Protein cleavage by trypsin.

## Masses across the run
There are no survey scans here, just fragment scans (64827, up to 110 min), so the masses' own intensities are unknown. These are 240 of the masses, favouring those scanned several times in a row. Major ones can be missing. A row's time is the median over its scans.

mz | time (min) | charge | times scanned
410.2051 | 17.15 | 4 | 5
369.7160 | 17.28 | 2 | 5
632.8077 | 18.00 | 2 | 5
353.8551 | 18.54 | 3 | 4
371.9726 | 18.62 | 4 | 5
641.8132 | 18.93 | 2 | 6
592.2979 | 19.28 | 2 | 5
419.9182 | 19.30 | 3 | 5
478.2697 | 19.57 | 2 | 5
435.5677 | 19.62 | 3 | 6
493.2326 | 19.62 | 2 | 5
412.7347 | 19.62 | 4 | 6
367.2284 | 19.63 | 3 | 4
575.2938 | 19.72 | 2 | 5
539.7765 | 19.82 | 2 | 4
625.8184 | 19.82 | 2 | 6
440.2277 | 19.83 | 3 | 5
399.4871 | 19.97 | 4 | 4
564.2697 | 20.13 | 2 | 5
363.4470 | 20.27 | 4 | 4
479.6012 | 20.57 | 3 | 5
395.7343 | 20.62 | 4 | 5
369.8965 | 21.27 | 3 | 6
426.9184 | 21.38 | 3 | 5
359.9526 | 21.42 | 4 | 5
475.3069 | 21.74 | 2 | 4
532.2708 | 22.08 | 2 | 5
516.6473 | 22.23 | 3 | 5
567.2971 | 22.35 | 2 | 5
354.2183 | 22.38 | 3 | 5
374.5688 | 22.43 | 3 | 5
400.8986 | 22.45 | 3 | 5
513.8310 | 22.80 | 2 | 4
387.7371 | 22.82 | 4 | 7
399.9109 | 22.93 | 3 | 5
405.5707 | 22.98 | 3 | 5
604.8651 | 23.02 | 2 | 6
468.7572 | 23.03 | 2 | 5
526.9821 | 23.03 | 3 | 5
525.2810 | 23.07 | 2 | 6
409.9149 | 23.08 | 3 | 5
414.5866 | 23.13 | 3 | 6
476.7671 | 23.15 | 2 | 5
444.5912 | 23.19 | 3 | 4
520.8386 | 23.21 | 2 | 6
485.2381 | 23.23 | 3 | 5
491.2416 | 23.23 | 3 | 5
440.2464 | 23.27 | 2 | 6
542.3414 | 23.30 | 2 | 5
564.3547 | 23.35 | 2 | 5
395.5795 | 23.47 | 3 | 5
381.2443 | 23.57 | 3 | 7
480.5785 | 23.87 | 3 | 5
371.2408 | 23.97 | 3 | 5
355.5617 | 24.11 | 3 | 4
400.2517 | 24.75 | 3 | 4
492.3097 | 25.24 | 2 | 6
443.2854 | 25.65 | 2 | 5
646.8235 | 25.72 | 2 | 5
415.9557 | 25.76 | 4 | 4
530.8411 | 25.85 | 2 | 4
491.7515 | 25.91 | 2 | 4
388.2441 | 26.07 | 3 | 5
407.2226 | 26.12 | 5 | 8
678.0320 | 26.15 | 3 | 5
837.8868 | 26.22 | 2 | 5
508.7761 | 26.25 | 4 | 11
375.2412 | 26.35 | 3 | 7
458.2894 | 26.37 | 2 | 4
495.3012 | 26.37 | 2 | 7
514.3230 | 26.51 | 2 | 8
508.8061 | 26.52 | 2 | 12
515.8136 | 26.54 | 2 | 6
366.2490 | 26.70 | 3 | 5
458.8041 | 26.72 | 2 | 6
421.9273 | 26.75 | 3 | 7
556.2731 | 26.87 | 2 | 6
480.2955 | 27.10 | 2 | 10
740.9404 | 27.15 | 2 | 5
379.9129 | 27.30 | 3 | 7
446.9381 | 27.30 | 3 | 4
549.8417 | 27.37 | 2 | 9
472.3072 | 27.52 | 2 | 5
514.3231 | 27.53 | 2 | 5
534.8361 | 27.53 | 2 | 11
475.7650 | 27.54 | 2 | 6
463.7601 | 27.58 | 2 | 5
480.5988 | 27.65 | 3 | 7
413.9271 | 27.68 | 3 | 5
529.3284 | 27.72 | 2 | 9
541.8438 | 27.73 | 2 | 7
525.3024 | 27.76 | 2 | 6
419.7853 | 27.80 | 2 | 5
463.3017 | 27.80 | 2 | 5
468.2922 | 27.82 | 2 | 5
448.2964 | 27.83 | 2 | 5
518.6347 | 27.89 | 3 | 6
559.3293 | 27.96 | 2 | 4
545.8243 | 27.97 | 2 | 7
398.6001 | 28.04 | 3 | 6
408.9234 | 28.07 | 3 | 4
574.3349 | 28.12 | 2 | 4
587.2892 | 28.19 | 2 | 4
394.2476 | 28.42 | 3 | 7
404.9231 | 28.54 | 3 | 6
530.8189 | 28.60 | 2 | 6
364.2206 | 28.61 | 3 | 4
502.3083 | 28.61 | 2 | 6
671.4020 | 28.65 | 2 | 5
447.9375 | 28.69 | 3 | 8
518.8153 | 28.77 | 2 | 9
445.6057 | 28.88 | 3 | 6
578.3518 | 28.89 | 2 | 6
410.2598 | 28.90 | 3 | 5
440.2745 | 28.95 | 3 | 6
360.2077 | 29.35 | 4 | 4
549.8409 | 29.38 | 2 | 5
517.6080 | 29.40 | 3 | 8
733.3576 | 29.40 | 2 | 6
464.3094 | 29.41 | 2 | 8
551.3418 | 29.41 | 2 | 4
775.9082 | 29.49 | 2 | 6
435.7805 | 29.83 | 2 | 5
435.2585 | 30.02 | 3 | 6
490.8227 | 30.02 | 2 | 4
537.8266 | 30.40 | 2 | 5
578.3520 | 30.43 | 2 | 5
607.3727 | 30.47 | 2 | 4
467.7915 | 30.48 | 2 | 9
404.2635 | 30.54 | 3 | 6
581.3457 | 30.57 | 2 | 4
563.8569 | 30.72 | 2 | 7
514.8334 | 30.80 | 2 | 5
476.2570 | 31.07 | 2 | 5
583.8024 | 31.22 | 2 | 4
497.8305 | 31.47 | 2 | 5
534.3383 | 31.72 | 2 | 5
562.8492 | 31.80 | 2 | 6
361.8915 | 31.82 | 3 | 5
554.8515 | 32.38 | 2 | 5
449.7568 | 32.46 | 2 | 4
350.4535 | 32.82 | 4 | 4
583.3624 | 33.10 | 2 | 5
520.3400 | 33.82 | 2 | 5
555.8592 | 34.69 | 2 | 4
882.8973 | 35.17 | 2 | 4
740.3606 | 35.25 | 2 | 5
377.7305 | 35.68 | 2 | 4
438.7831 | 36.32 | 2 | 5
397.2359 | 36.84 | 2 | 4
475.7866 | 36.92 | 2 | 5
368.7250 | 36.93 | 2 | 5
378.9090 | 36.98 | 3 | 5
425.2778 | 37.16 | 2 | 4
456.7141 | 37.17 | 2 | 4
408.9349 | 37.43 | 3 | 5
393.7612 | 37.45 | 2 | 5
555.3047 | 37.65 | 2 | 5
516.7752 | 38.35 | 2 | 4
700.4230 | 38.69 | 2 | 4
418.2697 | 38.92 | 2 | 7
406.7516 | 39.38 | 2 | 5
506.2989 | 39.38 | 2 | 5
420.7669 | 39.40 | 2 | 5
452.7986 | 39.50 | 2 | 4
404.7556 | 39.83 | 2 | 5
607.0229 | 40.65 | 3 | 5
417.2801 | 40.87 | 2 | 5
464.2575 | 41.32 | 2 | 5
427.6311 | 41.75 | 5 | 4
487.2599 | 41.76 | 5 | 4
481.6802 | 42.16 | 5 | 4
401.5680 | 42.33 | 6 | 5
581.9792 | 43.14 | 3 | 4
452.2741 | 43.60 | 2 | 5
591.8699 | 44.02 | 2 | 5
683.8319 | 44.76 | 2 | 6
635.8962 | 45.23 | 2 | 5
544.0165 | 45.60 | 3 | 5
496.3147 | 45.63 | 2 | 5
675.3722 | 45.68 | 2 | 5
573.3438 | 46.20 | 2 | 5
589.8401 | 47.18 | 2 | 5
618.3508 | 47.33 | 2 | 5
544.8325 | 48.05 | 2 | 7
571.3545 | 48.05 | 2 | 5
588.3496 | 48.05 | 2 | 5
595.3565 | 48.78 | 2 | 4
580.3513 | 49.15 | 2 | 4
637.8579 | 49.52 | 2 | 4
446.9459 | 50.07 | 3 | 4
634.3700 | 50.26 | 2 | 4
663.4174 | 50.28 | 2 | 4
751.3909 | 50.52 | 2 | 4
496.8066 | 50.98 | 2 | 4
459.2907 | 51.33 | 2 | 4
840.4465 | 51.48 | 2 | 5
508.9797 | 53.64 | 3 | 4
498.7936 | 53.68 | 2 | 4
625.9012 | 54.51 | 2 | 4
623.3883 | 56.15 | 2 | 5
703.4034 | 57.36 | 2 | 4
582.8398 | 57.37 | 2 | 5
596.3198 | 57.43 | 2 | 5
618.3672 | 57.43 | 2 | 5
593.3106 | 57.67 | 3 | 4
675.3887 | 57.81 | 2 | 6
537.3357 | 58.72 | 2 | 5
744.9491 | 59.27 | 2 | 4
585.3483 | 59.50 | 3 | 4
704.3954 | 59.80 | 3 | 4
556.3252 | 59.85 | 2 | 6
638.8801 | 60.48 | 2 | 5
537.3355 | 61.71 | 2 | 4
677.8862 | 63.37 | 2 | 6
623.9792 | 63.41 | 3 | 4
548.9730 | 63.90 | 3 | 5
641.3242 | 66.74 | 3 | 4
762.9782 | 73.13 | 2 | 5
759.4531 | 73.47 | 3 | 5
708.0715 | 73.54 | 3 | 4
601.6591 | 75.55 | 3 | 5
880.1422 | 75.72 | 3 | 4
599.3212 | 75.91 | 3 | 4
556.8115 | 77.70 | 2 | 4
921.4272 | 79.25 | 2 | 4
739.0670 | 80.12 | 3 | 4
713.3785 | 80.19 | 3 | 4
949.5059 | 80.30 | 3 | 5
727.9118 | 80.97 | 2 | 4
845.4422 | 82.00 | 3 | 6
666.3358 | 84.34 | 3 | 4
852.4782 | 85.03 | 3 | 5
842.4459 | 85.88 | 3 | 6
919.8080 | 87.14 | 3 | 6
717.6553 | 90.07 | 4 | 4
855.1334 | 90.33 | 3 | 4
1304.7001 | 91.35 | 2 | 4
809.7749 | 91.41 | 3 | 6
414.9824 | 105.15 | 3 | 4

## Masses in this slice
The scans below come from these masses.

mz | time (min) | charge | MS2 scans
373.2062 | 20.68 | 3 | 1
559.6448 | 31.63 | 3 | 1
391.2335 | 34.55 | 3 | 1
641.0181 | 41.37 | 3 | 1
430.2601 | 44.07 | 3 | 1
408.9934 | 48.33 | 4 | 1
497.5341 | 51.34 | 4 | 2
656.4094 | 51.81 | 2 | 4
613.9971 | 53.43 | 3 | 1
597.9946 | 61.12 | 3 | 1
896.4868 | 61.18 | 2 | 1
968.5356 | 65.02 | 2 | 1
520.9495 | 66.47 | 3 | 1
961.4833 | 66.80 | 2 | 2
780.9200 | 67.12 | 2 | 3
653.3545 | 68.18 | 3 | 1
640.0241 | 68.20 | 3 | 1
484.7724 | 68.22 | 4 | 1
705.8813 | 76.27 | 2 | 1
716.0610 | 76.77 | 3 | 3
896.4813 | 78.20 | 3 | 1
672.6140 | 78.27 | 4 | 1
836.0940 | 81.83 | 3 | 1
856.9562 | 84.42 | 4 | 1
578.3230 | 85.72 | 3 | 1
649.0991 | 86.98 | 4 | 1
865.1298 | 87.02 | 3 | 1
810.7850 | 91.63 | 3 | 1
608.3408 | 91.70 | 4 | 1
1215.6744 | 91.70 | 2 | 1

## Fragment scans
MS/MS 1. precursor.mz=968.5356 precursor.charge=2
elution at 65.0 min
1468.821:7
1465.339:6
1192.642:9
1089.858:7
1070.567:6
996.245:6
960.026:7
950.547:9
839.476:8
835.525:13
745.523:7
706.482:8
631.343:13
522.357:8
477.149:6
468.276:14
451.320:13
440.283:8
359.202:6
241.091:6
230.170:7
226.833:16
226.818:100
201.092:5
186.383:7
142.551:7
Matched peaks:
451.320  y1 +K(+304.21)
522.357  y2 +A
706.482  y4 +IA
835.525  y5 +E
950.547  y6 +D
1192.642  y9 +GNA
1468.821  y11 +YL
468.276  b1 +(+304.21)-Y
631.343  b2 +Y
440.283  a1
960.026  precursor-NH3 2+
Call: (+304.21)-YYLGNADEIAAK(+304.21) (99%)

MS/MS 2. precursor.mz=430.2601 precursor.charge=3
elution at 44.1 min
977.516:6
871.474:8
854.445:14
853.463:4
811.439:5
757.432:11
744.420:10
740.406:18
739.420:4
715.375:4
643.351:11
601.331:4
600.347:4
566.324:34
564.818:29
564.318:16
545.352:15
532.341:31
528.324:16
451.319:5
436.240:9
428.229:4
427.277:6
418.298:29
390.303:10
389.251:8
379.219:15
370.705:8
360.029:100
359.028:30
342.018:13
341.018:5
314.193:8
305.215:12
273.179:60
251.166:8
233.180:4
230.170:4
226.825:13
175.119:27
Matched peaks:
175.119  y1 +R
545.352  y4 +TLR
273.179  y4 2+
757.432  y6 +PD
379.219  y6 2+
871.474  y7 +N
436.240  y7 2+
418.298  b1 +(+304.21)-I
532.341  b2 +N
744.420  b4 +PD
314.193  y2-NH3
427.277  y3-NH3
528.324  y4-NH3
643.351  y5-NH3
739.420  y6-H2O
740.406  y6-NH3
370.705  y6-NH3 2+
853.463  y7-H2O
854.445  y7-NH3
390.303  a1
305.215  whole tag
Call: (+304.21)-INPDTLRR (98%)

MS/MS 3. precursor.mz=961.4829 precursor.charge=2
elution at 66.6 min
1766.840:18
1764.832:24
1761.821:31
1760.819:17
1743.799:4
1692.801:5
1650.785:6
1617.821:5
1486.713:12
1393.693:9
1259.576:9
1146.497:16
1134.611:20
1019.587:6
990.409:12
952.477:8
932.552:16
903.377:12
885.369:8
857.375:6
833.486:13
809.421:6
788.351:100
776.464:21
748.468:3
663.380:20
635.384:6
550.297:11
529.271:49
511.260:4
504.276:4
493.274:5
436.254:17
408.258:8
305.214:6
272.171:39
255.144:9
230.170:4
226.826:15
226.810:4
Matched peaks:
272.171  y2 +PR
529.271  y4 +QE
788.351  y7 +GSD
903.377  y8 +N(+0.98)
990.409  y9 +S
1146.497  y11 +GV
1259.576  y12 +L
1486.713  y15 +GGL
436.254  b1 +(+304.21)-M
493.274  b2 +G
550.297  b3 +G
663.380  b4 +L
776.464  b5 +L
833.486  b6 +G
932.552  b7 +V
1019.587  b8 +S
1134.611  b9 +N(+0.98)
1393.693  b12 +GSD
1650.785  b14 +QE
255.144  y2-NH3
511.260  y4-H2O
885.369  y8-H2O
408.258  a1
635.384  a4
748.468  a5
952.477  precursor-H2O 2+
305.214  whole tag
Call: (+304.21)-MGGLLGVSN(+0.98)GSDQEPR (99%)

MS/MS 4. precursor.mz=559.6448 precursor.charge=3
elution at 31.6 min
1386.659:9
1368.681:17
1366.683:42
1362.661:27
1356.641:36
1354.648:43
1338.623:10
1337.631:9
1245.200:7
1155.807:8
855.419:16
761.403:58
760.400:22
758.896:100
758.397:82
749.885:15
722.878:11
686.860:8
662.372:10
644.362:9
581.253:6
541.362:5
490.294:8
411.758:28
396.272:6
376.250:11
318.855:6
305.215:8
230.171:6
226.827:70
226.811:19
Matched peaks:
411.758  y4 2+
376.250  b1 +(+304.21)-A
490.294  b2 +N
855.419  b5 +SYD
644.362  b6 2+ +K(+304.21)
305.215  whole tag
Call: (+304.21)-ANSYDK(+304.21)NTR (90%)

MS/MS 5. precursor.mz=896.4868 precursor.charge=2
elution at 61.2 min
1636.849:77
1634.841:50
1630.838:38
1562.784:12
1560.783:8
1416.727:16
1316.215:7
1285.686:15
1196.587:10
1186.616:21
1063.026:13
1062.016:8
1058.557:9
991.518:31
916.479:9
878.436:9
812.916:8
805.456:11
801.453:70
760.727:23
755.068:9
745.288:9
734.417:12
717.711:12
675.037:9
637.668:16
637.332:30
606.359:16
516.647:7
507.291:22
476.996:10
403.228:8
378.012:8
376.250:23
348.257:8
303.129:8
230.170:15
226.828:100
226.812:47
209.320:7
Matched peaks:
801.453  y7
916.479  y8 +D
1058.557  y10 +AA
1186.616  y11 +Q
1285.686  y12 +V
1416.727  y13 +M
376.250  b1 +(+304.21)-A
507.291  b2 +M
606.359  b3 +V
734.417  b4 +Q
805.456  b5 +A
991.518  b7 +AD
348.257  a1
Call: (+304.21)-AMVQAADLGTNIQR (99%)

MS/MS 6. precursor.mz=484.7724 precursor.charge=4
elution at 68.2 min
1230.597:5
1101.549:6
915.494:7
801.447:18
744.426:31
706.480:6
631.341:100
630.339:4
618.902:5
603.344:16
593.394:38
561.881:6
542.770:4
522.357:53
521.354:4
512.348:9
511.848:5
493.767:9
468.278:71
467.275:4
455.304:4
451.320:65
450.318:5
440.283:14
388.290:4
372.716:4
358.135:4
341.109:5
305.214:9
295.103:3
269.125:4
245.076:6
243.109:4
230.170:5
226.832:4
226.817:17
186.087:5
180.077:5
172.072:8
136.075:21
Same neutral mass as scan 1, in a different charge state, but 3 min later. Recurring here: that scan's b1, b2, y1, y2 and y4.
Matched peaks:
451.320  y1 +K(+304.21)
522.357  y2 +A
593.394  y3 +A
706.480  y4 +I
468.278  b1 +(+304.21)-Y
631.341  b2 +Y
744.426  b3 +L
801.447  b4 +G
915.494  b5 +N
1101.549  b7 +AD
1230.597  b8 +E
440.283  a1
603.344  a2
172.072  GN internal
186.087  NA internal
243.109  GNA internal
245.076  DE internal
358.135  GNAD internal
136.075  imm Y
305.214  whole tag
Call: (+304.21)-YYLGNADEIAAK(+304.21) (99%)

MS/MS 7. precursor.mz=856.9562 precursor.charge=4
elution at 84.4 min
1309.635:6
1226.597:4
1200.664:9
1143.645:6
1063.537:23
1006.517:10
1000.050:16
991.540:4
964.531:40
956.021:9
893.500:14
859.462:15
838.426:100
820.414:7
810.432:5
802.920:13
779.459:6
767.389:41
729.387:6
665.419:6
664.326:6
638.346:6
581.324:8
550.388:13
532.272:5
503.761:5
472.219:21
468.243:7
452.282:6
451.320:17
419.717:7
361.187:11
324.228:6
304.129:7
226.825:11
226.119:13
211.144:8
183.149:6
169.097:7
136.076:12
Matched peaks:
451.320  y1 +K(+304.21)
550.388  y2 +V
665.419  y3 +D
779.459  y4 +N
893.500  y5 +N
1143.645  y7 +HL
1200.664  y8 +G
729.387  y10 2+ +EQ
802.920  y11 2+ +F
859.462  y12 2+ +L
964.531  y14 2+ +PI
1000.050  y15 2+ +A
452.282  b1 +(+304.21)-F
581.324  b2 +E
638.346  b3 +G
767.389  b4 +E
838.426  b5 +A
1006.517  b7 +PA
1063.537  b8 +G
1226.597  b9 +Y
956.021  y14-NH3 2+
991.540  y15-NH3 2+
820.414  b5-H2O
1309.635  b10-H2O
810.432  a5
169.097  AP internal
183.149  PI-CO internal
211.144  PI internal
226.119  PAG internal
324.228  PIL internal
136.076  imm Y
Call: (+304.21)-FEGEAPAGYTVAPILFEQGHLNNDVK(+304.21) (99%)

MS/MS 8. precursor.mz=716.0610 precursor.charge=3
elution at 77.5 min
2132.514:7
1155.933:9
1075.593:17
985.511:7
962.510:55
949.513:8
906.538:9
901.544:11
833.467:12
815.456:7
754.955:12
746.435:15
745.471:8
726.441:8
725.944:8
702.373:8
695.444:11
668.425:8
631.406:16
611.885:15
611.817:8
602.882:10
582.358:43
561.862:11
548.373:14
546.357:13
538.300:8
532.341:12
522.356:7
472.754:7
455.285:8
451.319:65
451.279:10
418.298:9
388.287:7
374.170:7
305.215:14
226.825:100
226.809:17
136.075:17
Matched peaks:
451.319  y1 +K(+304.21)
582.358  y2 +M
695.444  y3 +L
532.341  b2 +(+304.21)-NL
631.406  b3 +V
746.435  b4 +D
833.467  b5 +S
962.510  b6 +E
1075.593  b7 +I
906.538  y6-H2O
815.456  b5-H2O
305.215  whole tag
Call: (+304.21)-NLVDSEIM(+15.99)AGTLMK(+304.21) (98%)

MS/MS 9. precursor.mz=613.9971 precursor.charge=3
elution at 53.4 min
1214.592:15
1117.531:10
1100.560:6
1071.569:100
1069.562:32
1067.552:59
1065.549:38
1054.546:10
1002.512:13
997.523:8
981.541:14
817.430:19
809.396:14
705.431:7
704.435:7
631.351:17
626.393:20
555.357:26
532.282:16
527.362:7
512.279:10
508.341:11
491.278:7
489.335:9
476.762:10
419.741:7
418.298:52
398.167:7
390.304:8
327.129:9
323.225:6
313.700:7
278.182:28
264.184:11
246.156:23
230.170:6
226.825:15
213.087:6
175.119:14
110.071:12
Matched peaks:
175.119  y1 +R
532.282  y4 +QQT
631.351  y5 +V
817.430  y6 +W
1002.512  y8 +NA
1117.531  y9 +D
1214.592  y10 +P
418.298  b1 +(+304.21)-L
555.357  b2 +H
278.182  b2 2+
626.393  b3 +A
313.700  b3 2+
419.741  b5 2+ +PD
476.762  b6 2+ +N
512.279  b7 2+ +A
705.431  b4-H2O
390.304  a1
527.362  a2
213.087  PD internal
327.129  PDN internal
398.167  APDN internal
110.071  imm H
Call: (+304.21)-LHAPDNAWVQQTR (99%)

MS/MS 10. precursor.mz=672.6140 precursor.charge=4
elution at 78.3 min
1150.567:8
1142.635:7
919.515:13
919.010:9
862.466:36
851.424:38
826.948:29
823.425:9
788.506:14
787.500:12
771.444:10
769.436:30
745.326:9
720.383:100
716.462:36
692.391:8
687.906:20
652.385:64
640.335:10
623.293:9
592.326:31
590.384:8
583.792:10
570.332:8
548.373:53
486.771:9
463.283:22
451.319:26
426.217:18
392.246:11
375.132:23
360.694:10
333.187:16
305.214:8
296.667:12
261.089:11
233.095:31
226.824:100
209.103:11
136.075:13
Matched peaks:
333.187  y3 +SAR
652.385  y9 2+
687.906  y10 2+ +A
769.436  y11 2+ +Y
826.948  y12 2+ +D
862.466  y13 2+ +A
919.010  y14 2+ +L
392.246  b1 +(+304.21)-S
463.283  b2 +A
592.326  b3 +E
720.383  b4 +Q
851.424  b5 +M
1150.567  b8 +LAD
692.391  a4
823.425  a5
136.075  imm Y
305.214  whole tag
919.515  y14 2+ iso1
Call: (+304.21)-SAEQMLADYAPLNK(+304.21)VDSAR (99%)

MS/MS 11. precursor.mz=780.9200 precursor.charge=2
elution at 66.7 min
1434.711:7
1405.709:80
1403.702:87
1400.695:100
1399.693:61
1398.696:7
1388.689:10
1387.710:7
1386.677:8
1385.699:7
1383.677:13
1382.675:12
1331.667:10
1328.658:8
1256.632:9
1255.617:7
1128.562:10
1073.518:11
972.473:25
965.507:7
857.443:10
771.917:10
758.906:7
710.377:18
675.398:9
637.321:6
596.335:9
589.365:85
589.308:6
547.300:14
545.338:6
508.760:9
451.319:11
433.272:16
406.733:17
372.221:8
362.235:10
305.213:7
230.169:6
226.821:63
Matched peaks:
589.365  y5
965.507  y8 +NFD
1128.562  y9 +Y
362.235  b1 +(+304.21)-G
433.272  b2 +A
596.335  b3 +Y
710.377  b4 +N
857.443  b5 +F
972.473  b6 +D
1073.518  b7 +T
372.221  y3-NH3
1255.617  b9-H2O
771.917  precursor-H2O 2+
305.213  whole tag
Call: (+304.21)-GAYNFDTVTLR (99%)

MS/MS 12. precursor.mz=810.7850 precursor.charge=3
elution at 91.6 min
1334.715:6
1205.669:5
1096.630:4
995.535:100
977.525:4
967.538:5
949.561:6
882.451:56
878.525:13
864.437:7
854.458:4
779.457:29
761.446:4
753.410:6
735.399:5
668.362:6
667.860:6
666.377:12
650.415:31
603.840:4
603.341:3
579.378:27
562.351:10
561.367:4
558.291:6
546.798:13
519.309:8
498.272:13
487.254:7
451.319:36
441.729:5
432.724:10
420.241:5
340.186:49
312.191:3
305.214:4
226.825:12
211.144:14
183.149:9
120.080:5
Matched peaks:
451.319  y1 +K(+304.21)
579.378  y2 +Q
650.415  y3 +A
779.457  y4 +E
878.525  y5 +V
949.561  y6 +A
1096.630  y7 +F
420.241  b1 +(+304.21)-D
519.309  b2 +V
666.377  b3 +F
753.410  b4 +S
882.451  b5 +E
995.535  b6 +L
1205.669  b8 +PL
1334.715  b9 +E
561.367  y2-H2O
562.351  y2-NH3
761.446  y4-H2O
735.399  b4-H2O
864.437  b5-H2O
977.525  b6-H2O
854.458  a5
967.538  a6
183.149  LP-CO internal
211.144  LP internal
340.186  ELP internal
487.254  PLEF internal
558.291  PLEFA internal
120.080  imm F
305.214  whole tag
Call: (+304.21)-DVFSELPLEFAVEAQK(+304.21) (99%)

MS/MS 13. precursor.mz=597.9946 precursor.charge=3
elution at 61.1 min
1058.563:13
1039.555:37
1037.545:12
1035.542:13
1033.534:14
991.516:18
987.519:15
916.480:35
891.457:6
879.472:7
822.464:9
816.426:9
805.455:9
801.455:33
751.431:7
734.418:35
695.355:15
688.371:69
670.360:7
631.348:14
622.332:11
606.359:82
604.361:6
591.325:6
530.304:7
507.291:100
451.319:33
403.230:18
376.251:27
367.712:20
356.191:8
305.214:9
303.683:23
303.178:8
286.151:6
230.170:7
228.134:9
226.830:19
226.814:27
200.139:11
Same neutral mass as scan 5, at another charge and at about the same time. Shared peaks include scan 5's b2, b3, b4, b5, b7, y7, y8 and y10.
Matched peaks:
303.178  y2 +QR
530.304  y4 +NI
631.348  y5 +T
688.371  y6 +G
801.455  y7 +L
916.480  y8 +D
987.519  y9 +A
1058.563  y10 +A
376.251  b1 +(+304.21)-A
507.291  b2 +M
606.359  b3 +V
734.418  b4 +Q
805.455  b5 +A
991.516  b7 +AD
286.151  y2-NH3
670.360  y6-H2O
200.139  VQ-CO internal
228.134  VQ internal
356.191  NIQ internal
305.214  whole tag
Call: (+304.21)-AMVQAADLGTNIQR (99%)

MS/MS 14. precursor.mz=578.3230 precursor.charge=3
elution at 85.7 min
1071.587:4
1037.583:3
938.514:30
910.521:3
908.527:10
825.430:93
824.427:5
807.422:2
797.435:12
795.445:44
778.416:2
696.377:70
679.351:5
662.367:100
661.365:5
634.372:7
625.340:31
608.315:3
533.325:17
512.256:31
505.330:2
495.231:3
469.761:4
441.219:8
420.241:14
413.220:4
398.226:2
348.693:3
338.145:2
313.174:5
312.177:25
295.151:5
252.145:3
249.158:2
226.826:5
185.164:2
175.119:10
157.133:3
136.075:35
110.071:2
Matched peaks:
175.119  y1 +R
312.177  y2 +H
441.219  y3 +E
512.256  y4 +A
625.340  y5 +L
313.174  y5 2+
696.377  y6 +A
348.693  y6 2+
795.445  y7 +V
398.226  y7 2+
908.527  y8 +L
1071.587  y9 +Y
420.241  b1 +(+304.21)-D
533.325  b2 +L
662.367  b3 +E
825.430  b4 +Y
938.514  b5 +L
1037.583  b6 +V
295.151  y2-NH3
495.231  y4-NH3
608.315  y5-NH3
679.351  y6-NH3
778.416  y7-NH3
807.422  b4-H2O
505.330  a2
634.372  a3
797.435  a4
910.521  a5
338.145  AEH internal
110.071  imm H
136.075  imm Y
Call: (+304.21)-DLEYLVALAEHR (99%)

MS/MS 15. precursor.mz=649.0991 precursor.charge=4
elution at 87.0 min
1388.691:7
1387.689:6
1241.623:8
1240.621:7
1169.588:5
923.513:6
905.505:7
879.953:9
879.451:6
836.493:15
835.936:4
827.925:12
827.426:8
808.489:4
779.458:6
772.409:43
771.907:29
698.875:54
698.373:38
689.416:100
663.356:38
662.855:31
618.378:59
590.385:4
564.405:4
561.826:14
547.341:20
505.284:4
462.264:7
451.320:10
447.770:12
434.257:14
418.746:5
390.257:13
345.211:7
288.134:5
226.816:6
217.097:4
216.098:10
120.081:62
Matched peaks:
451.320  y1 +K(+304.21)
390.257  y4 2+ +ATR
447.770  y5 2+ +D
505.284  y6 2+ +D
561.826  y7 2+ +L
662.855  y9 2+ +SD
698.373  y10 2+ +A
771.907  y11 2+ +F
835.936  y12 2+ +Q
879.451  y13 2+ +S
434.257  b1 +(+304.21)-E
547.341  b2 +L
618.378  b3 +A
689.416  b4 +A
923.513  b6 +FS
827.426  y12-NH3 2+
905.505  b6-H2O
590.385  a3
216.098  SQ internal
120.081  imm F
663.356  y9 2+ iso1
698.875  y10 2+ iso1
772.409  y11 2+ iso1
827.925  y12-NH3 2+ iso1
879.953  y13 2+ iso1
Call: (+304.21)-ELAAFSQFASDLDDATRK(+304.21) (99%)

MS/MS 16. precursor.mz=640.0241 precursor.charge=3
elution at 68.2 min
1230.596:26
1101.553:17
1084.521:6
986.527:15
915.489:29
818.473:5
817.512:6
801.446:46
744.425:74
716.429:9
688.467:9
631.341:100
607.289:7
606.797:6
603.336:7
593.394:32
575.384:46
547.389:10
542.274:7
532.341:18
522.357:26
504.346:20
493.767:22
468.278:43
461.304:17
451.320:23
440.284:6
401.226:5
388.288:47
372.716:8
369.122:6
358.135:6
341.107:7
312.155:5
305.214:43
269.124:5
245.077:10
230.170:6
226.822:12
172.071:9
Matched peaks: none made
Call: unassigned

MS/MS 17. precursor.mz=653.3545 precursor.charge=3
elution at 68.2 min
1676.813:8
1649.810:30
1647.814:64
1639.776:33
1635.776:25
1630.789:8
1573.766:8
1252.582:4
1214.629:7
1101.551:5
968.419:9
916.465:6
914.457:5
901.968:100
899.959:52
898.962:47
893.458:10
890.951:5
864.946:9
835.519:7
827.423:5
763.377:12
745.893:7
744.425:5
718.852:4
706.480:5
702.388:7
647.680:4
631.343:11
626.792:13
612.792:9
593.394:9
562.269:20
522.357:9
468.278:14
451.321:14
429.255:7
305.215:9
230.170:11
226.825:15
Compared with scan 6, this peptide measures about 21.98 Da heavier. Shared peaks include scan 6's b1, b2, b3, y1, y2, y3 and y4. Moved by the same mass: that scan's b8 to 1252.582.
Matched peaks:
451.321  y1 +K(+304.21)
522.357  y2 +A
593.394  y3 +A
706.480  y4 +I
835.519  y5 +E
1214.629  y9
745.893  y11 2+ +YL
468.278  b1 +(+304.21)-Y
631.343  b2 +Y
744.425  b3 +L
1252.582  b8
647.680  precursor-NH3 3+
305.215  whole tag
Call: (+304.21)-YYLGNADEIAAK(+304.21) with a sodium ion in place of a proton (+21.982 Da); the site is not settled (90%)

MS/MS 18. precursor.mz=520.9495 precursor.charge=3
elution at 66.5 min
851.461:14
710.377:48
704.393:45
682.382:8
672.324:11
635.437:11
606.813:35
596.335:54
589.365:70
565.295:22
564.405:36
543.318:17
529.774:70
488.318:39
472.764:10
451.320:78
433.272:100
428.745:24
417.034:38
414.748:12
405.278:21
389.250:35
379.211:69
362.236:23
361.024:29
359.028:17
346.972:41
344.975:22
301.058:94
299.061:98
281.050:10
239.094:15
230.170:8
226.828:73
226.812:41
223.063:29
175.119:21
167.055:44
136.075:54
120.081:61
The same neutral mass as scan 11, in a different charge state and at about the same time. Shared peaks include that scan's b1, b2, b3, b4 and y5.
Matched peaks:
175.119  y1 +R
389.250  y3 +TL
488.318  y4 +V
589.365  y5 +T
704.393  y6 +D
851.461  y7 +F
362.236  b1 +(+304.21)-G
433.272  b2 +A
596.335  b3 +Y
710.377  b4 +N
405.278  a2
682.382  a4
120.081  imm F
136.075  imm Y
Call: (+304.21)-GAYNFDTVTLR (99%)

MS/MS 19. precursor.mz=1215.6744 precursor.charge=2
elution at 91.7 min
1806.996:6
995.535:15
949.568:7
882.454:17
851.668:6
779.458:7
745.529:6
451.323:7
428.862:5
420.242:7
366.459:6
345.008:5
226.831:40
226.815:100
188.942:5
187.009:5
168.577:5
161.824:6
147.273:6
Same neutral mass as scan 12, in a different charge state and at about the same time. Shared peaks include that scan's b1, b5, b6, y1, y4 and y6.
Matched peaks:
451.323  y1 +K(+304.21)
779.458  y4 +EAQ
949.568  y6 +AV
420.242  b1 +(+304.21)-D
882.454  b5
995.535  b6 +L
Call: (+304.21)-DVFSELPLEFAVEAQK(+304.21) (90%)

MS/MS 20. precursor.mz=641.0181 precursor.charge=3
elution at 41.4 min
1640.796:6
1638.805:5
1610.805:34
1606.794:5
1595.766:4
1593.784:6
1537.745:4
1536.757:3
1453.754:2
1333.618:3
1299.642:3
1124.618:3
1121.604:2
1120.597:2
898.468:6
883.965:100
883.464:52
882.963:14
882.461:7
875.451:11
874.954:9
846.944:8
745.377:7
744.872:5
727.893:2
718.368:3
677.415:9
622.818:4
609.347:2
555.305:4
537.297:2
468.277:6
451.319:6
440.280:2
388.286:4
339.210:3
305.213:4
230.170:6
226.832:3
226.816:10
Matched peaks:
451.319  y1 +K(+304.21)
677.415  y3 +PE
339.210  y3 2+
1453.754  y10
468.277  b1 +(+304.21)-Y
555.305  b2 +S
718.368  b3 +Y
622.818  b8 2+
537.297  b2-H2O
440.280  a1
305.213  whole tag
Call: (+304.21)-YSYNNAARPEK(+304.21) (90%)

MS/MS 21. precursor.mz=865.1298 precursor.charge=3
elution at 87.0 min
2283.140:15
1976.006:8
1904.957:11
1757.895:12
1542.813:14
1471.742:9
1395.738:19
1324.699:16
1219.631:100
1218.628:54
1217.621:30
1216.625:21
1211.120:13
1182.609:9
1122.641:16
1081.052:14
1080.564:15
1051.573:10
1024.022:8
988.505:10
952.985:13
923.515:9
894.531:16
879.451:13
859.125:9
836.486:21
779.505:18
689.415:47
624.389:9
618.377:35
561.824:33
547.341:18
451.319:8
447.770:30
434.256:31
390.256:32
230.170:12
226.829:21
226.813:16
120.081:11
The same neutral mass as scan 15, in a different charge state and at about the same time. Recurring here: that scan's b3, b4, b6, y1, y4 2+, y5 2+, y7 2+ and y13 2+.
Matched peaks:
451.319  y1 +K(+304.21)
779.505  y4 +ATR
390.256  y4 2+
894.531  y5 +D
447.770  y5 2+
1122.641  y7 +LD
561.824  y7 2+
1324.699  y9 +SD
1395.738  y10 +A
1542.813  y11 +F
1757.895  y13 +SQ
879.451  y13 2+
1904.957  y14 +F
952.985  y14 2+
1976.006  y15 +A
988.505  y15 2+
1024.022  y16 2+ +A
1080.564  y17 2+ +L
434.256  b1 +(+304.21)-E
547.341  b2 +L
618.377  b3 +A
689.415  b4 +A
836.486  b5 +F
923.515  b6 +S
1051.573  b7 +Q
1471.742  b11
859.125  precursor-H2O 3+
120.081  imm F
Call: (+304.21)-ELAAFSQFASDLDDATRK(+304.21) (99%)

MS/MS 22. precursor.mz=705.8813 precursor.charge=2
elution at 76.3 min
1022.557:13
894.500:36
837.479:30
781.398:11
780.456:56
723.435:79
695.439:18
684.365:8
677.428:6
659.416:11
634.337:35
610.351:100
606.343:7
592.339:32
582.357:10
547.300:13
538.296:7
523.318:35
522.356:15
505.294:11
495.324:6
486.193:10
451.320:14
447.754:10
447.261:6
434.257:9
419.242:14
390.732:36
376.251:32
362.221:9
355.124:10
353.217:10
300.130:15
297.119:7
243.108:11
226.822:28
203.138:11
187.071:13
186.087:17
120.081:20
Matched peaks:
203.138  y2 +AL
376.251  b1 +(+304.21)-A
523.318  b2 +F
610.351  b3 +S
723.435  b4 +I
780.456  b5 +G
837.479  b6 +G
894.500  b7 +G
1022.557  b8 +Q
592.339  b3-H2O
495.324  a2
582.357  a3
695.439  a4
186.087  GQ internal
187.071  AD internal
243.108  GGQ internal
300.130  GGGQ internal
120.081  imm F
Call: (+304.21)-AFSIGGGQADAL (99%)

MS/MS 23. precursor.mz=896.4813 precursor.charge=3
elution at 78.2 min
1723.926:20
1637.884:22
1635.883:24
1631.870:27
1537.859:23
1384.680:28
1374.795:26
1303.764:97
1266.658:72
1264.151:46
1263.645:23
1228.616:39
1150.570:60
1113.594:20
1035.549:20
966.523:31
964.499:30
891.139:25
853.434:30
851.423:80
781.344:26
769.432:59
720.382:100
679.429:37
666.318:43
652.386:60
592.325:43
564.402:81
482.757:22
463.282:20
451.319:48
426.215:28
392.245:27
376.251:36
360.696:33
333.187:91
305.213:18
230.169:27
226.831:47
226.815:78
The same neutral mass as scan 10, in a different charge state and at about the same time. The peaks in common include scan 10's b2, b3, b4, b5, b8, y3, y9 2+ and y11 2+.
Matched peaks:
333.187  y3 +SAR
1303.764  y9
652.386  y9 2+
1374.795  y10 +A
1537.859  y11 +Y
769.432  y11 2+
1723.926  y13 +AD
392.245  b1 +(+304.21)-S
463.282  b2 +A
592.325  b3 +E
720.382  b4 +Q
851.423  b5 +M
964.499  b6 +L
1035.549  b7 +A
1150.570  b8 +D
1384.680  b10 +YA
305.213  whole tag
Call: (+304.21)-SAEQMLADYAPLNK(+304.21)VDSAR (99%)

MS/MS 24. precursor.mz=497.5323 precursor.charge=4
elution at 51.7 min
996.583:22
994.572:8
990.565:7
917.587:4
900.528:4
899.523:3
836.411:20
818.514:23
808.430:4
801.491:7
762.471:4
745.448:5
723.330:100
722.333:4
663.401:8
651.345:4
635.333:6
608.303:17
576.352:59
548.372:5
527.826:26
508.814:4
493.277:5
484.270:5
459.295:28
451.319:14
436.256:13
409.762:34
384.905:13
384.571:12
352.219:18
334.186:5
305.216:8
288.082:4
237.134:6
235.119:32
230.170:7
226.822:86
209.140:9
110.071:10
Matched peaks:
818.514  y4
409.762  y4 2+
917.587  y5 +V
459.295  y5 2+
527.826  y6 2+ +H
352.219  y6 3+
576.352  y7 2+ +P
384.571  y7 3+
436.256  b1 +(+304.21)-M
493.277  b2 +G
608.303  b3 +D
723.330  b4 +D
836.411  b5 +I
801.491  y4-NH3
209.140  HV-CO internal
235.119  PH internal
237.134  HV internal
288.082  GDD internal
334.186  PHV internal
110.071  imm H
305.216  whole tag
384.905  y7 3+ iso1
Call: (+304.21)-MGDDIPHVPNK(+304.21)R (99%)

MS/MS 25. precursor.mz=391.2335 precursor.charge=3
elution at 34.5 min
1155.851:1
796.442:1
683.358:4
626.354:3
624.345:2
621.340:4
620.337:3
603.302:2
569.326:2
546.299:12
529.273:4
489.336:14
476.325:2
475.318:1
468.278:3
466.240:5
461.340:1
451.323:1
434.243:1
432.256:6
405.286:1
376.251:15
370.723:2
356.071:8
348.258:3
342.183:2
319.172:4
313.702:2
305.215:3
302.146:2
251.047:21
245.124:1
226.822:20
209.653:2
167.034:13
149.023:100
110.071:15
Matched peaks:
319.172  y3 +SGR
432.256  y4 +L
546.299  y5 +N
683.358  y6 +H
342.183  y6 2+
796.442  y7 +I
376.251  b1 +(+304.21)-A
489.336  b2 +I
313.702  b3 2+ +H
370.723  b4 2+ +N
302.146  y3-NH3
529.273  y5-NH3
348.258  a1
461.340  a2
110.071  imm H
305.215  whole tag
Call: (+304.21)-AIHNLSGR (99%)

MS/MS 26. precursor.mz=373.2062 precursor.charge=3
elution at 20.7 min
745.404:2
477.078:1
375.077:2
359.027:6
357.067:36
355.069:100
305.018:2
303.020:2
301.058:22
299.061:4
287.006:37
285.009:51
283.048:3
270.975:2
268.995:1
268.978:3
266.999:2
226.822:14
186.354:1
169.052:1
Matched peaks: none made
Call: no confident match

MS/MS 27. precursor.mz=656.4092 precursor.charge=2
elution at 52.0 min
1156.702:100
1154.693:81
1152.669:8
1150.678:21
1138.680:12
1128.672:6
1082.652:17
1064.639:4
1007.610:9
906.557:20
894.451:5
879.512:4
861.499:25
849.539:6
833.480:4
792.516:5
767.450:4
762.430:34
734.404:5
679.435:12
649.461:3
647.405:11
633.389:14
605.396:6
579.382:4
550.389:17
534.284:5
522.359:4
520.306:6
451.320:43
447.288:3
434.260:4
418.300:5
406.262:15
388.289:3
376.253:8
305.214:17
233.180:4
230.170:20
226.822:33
Matched peaks:
451.320  y1 +K(+304.21)
550.389  y2 +V
679.435  y3 +E
792.516  y4 +L
849.539  y5 +G
906.557  y6 +G
406.262  b1 +(+304.21)-T
520.306  b3 +GG
633.389  b4 +L
762.430  b5 +E
861.499  b6 +V
605.396  a4
647.405  precursor-H2O 2+
305.214  whole tag
Call: (+304.21)-TGGLEVK(+304.21) (99%)

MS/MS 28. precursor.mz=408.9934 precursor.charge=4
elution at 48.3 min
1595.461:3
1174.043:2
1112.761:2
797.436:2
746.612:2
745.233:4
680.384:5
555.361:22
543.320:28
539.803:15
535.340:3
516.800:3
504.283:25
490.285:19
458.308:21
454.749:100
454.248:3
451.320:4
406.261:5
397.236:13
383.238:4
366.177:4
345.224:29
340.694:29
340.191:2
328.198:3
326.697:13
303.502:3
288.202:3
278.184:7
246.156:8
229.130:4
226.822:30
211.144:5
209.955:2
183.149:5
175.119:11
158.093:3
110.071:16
Matched peaks:
175.119  y1 +R
246.156  y2 +A
345.224  y3 +V
458.308  y4 +L
555.361  y5 +P
278.184  y5 2+
406.261  b1 +(+304.21)-T
543.320  b2 +H
680.384  b3 +H
340.694  b3 2+
397.236  b4 2+ +I
454.749  b5 2+ +D
303.502  b5 3+
504.283  b6 2+ +V
539.803  b7 2+ +A
158.093  y1-NH3
229.130  y2-NH3
328.198  y3-NH3
183.149  PL-CO internal
211.144  PL internal
366.177  HID internal
110.071  imm H
Call: (+304.21)-THHIDVAPLVAR (99%)

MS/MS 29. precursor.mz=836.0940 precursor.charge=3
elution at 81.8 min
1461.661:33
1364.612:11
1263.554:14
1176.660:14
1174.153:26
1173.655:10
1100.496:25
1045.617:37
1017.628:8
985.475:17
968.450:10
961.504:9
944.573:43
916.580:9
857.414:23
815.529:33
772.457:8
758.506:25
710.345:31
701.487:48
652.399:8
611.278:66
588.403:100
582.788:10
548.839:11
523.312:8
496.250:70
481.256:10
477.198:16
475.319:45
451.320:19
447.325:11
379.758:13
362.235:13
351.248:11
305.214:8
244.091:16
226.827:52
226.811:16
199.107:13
Matched peaks:
496.250  y4
611.278  y5 +N(+0.98)
710.345  y6 +V
857.414  y7 +F
985.475  y8 +Q
1100.496  y9 +D
1263.554  y10 +Y
1364.612  y11 +T
1461.661  y12 +P
362.235  b1 +(+304.21)-G
475.319  b2 +I
588.403  b3 +L
701.487  b4 +L
758.506  b5 +G
815.529  b6 +G
944.573  b7 +E
1045.617  b8 +T
968.450  y8-NH3
447.325  a2
916.580  a7
1017.628  a8
199.107  TP internal
244.091  DQ internal
477.198  PTYD internal
305.214  whole tag
Call: (+304.21)-GILLGGETPTYDQFVN(+0.98)GTYR (99%)

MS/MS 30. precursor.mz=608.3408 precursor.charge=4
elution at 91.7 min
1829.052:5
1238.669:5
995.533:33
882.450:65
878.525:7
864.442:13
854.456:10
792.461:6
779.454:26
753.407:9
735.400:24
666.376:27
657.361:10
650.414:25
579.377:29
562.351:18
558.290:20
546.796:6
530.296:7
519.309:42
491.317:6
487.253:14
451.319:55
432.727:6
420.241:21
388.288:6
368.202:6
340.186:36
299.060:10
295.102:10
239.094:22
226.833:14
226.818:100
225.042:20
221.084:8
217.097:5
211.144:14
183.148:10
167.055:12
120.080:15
Same neutral mass as scan 19, in a different charge state and at about the same time. The peaks in common include that scan's b1, b5, b6, y1 and y4.
Matched peaks:
451.319  y1 +K(+304.21)
579.377  y2 +Q
650.414  y3 +A
779.454  y4 +E
878.525  y5 +V
420.241  b1 +(+304.21)-D
519.309  b2 +V
666.376  b3 +F
753.407  b4 +S
882.450  b5 +E
995.533  b6 +L
562.351  y2-NH3
735.400  b4-H2O
864.442  b5-H2O
491.317  a2
854.456  a5
183.148  LP-CO internal
211.144  LP internal
340.186  ELP internal
487.253  PLEF internal
558.290  PLEFA internal
657.361  PLEFAV internal
120.080  imm F
Call: (+304.21)-DVFSELPLEFAVEAQK(+304.21) (99%)

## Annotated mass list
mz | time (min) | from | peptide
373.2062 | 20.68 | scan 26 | unknown
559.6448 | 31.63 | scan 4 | (+304.21)-ANSYDK(+304.21)NTR
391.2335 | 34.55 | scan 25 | (+304.21)-AIHNLSGR
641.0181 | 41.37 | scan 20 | (+304.21)-YSYNNAARPEK(+304.21)
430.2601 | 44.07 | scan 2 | (+304.21)-INPDTLRR
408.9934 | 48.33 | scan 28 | (+304.21)-THHIDVAPLVAR
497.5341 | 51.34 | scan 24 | (+304.21)-MGDDIPHVPNK(+304.21)R
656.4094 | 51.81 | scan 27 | (+304.21)-TGGLEVK(+304.21)
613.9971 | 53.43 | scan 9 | (+304.21)-LHAPDNAWVQQTR
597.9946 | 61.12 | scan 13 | (+304.21)-AMVQAADLGTNIQR
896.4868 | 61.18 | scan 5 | (+304.21)-AMVQAADLGTNIQR
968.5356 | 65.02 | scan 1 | (+304.21)-YYLGNADEIAAK(+304.21)
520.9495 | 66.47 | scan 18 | (+304.21)-GAYNFDTVTLR
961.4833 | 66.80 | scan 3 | (+304.21)-MGGLLGVSN(+0.98)GSDQEPR
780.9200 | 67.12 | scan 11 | (+304.21)-GAYNFDTVTLR
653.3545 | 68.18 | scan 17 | (+304.21)-YYLGNADEIAAK(+304.21) with a sodium ion in place of a proton (+21.982 Da); the site is not settled
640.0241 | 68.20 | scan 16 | unknown
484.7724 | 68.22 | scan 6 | (+304.21)-YYLGNADEIAAK(+304.21)
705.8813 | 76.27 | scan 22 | (+304.21)-AFSIGGGQADAL
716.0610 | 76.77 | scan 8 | (+304.21)-NLVDSEIM(+15.99)AGTLMK(+304.21)
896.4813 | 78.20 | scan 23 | (+304.21)-SAEQMLADYAPLNK(+304.21)VDSAR
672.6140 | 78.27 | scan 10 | (+304.21)-SAEQMLADYAPLNK(+304.21)VDSAR
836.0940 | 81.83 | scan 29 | (+304.21)-GILLGGETPTYDQFVN(+0.98)GTYR
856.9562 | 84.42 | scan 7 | (+304.21)-FEGEAPAGYTVAPILFEQGHLNNDVK(+304.21)
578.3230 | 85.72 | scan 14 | (+304.21)-DLEYLVALAEHR
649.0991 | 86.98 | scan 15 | (+304.21)-ELAAFSQFASDLDDATRK(+304.21)
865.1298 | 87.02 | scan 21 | (+304.21)-ELAAFSQFASDLDDATRK(+304.21)
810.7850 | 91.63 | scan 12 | (+304.21)-DVFSELPLEFAVEAQK(+304.21)
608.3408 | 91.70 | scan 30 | (+304.21)-DVFSELPLEFAVEAQK(+304.21)
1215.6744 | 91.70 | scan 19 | (+304.21)-DVFSELPLEFAVEAQK(+304.21)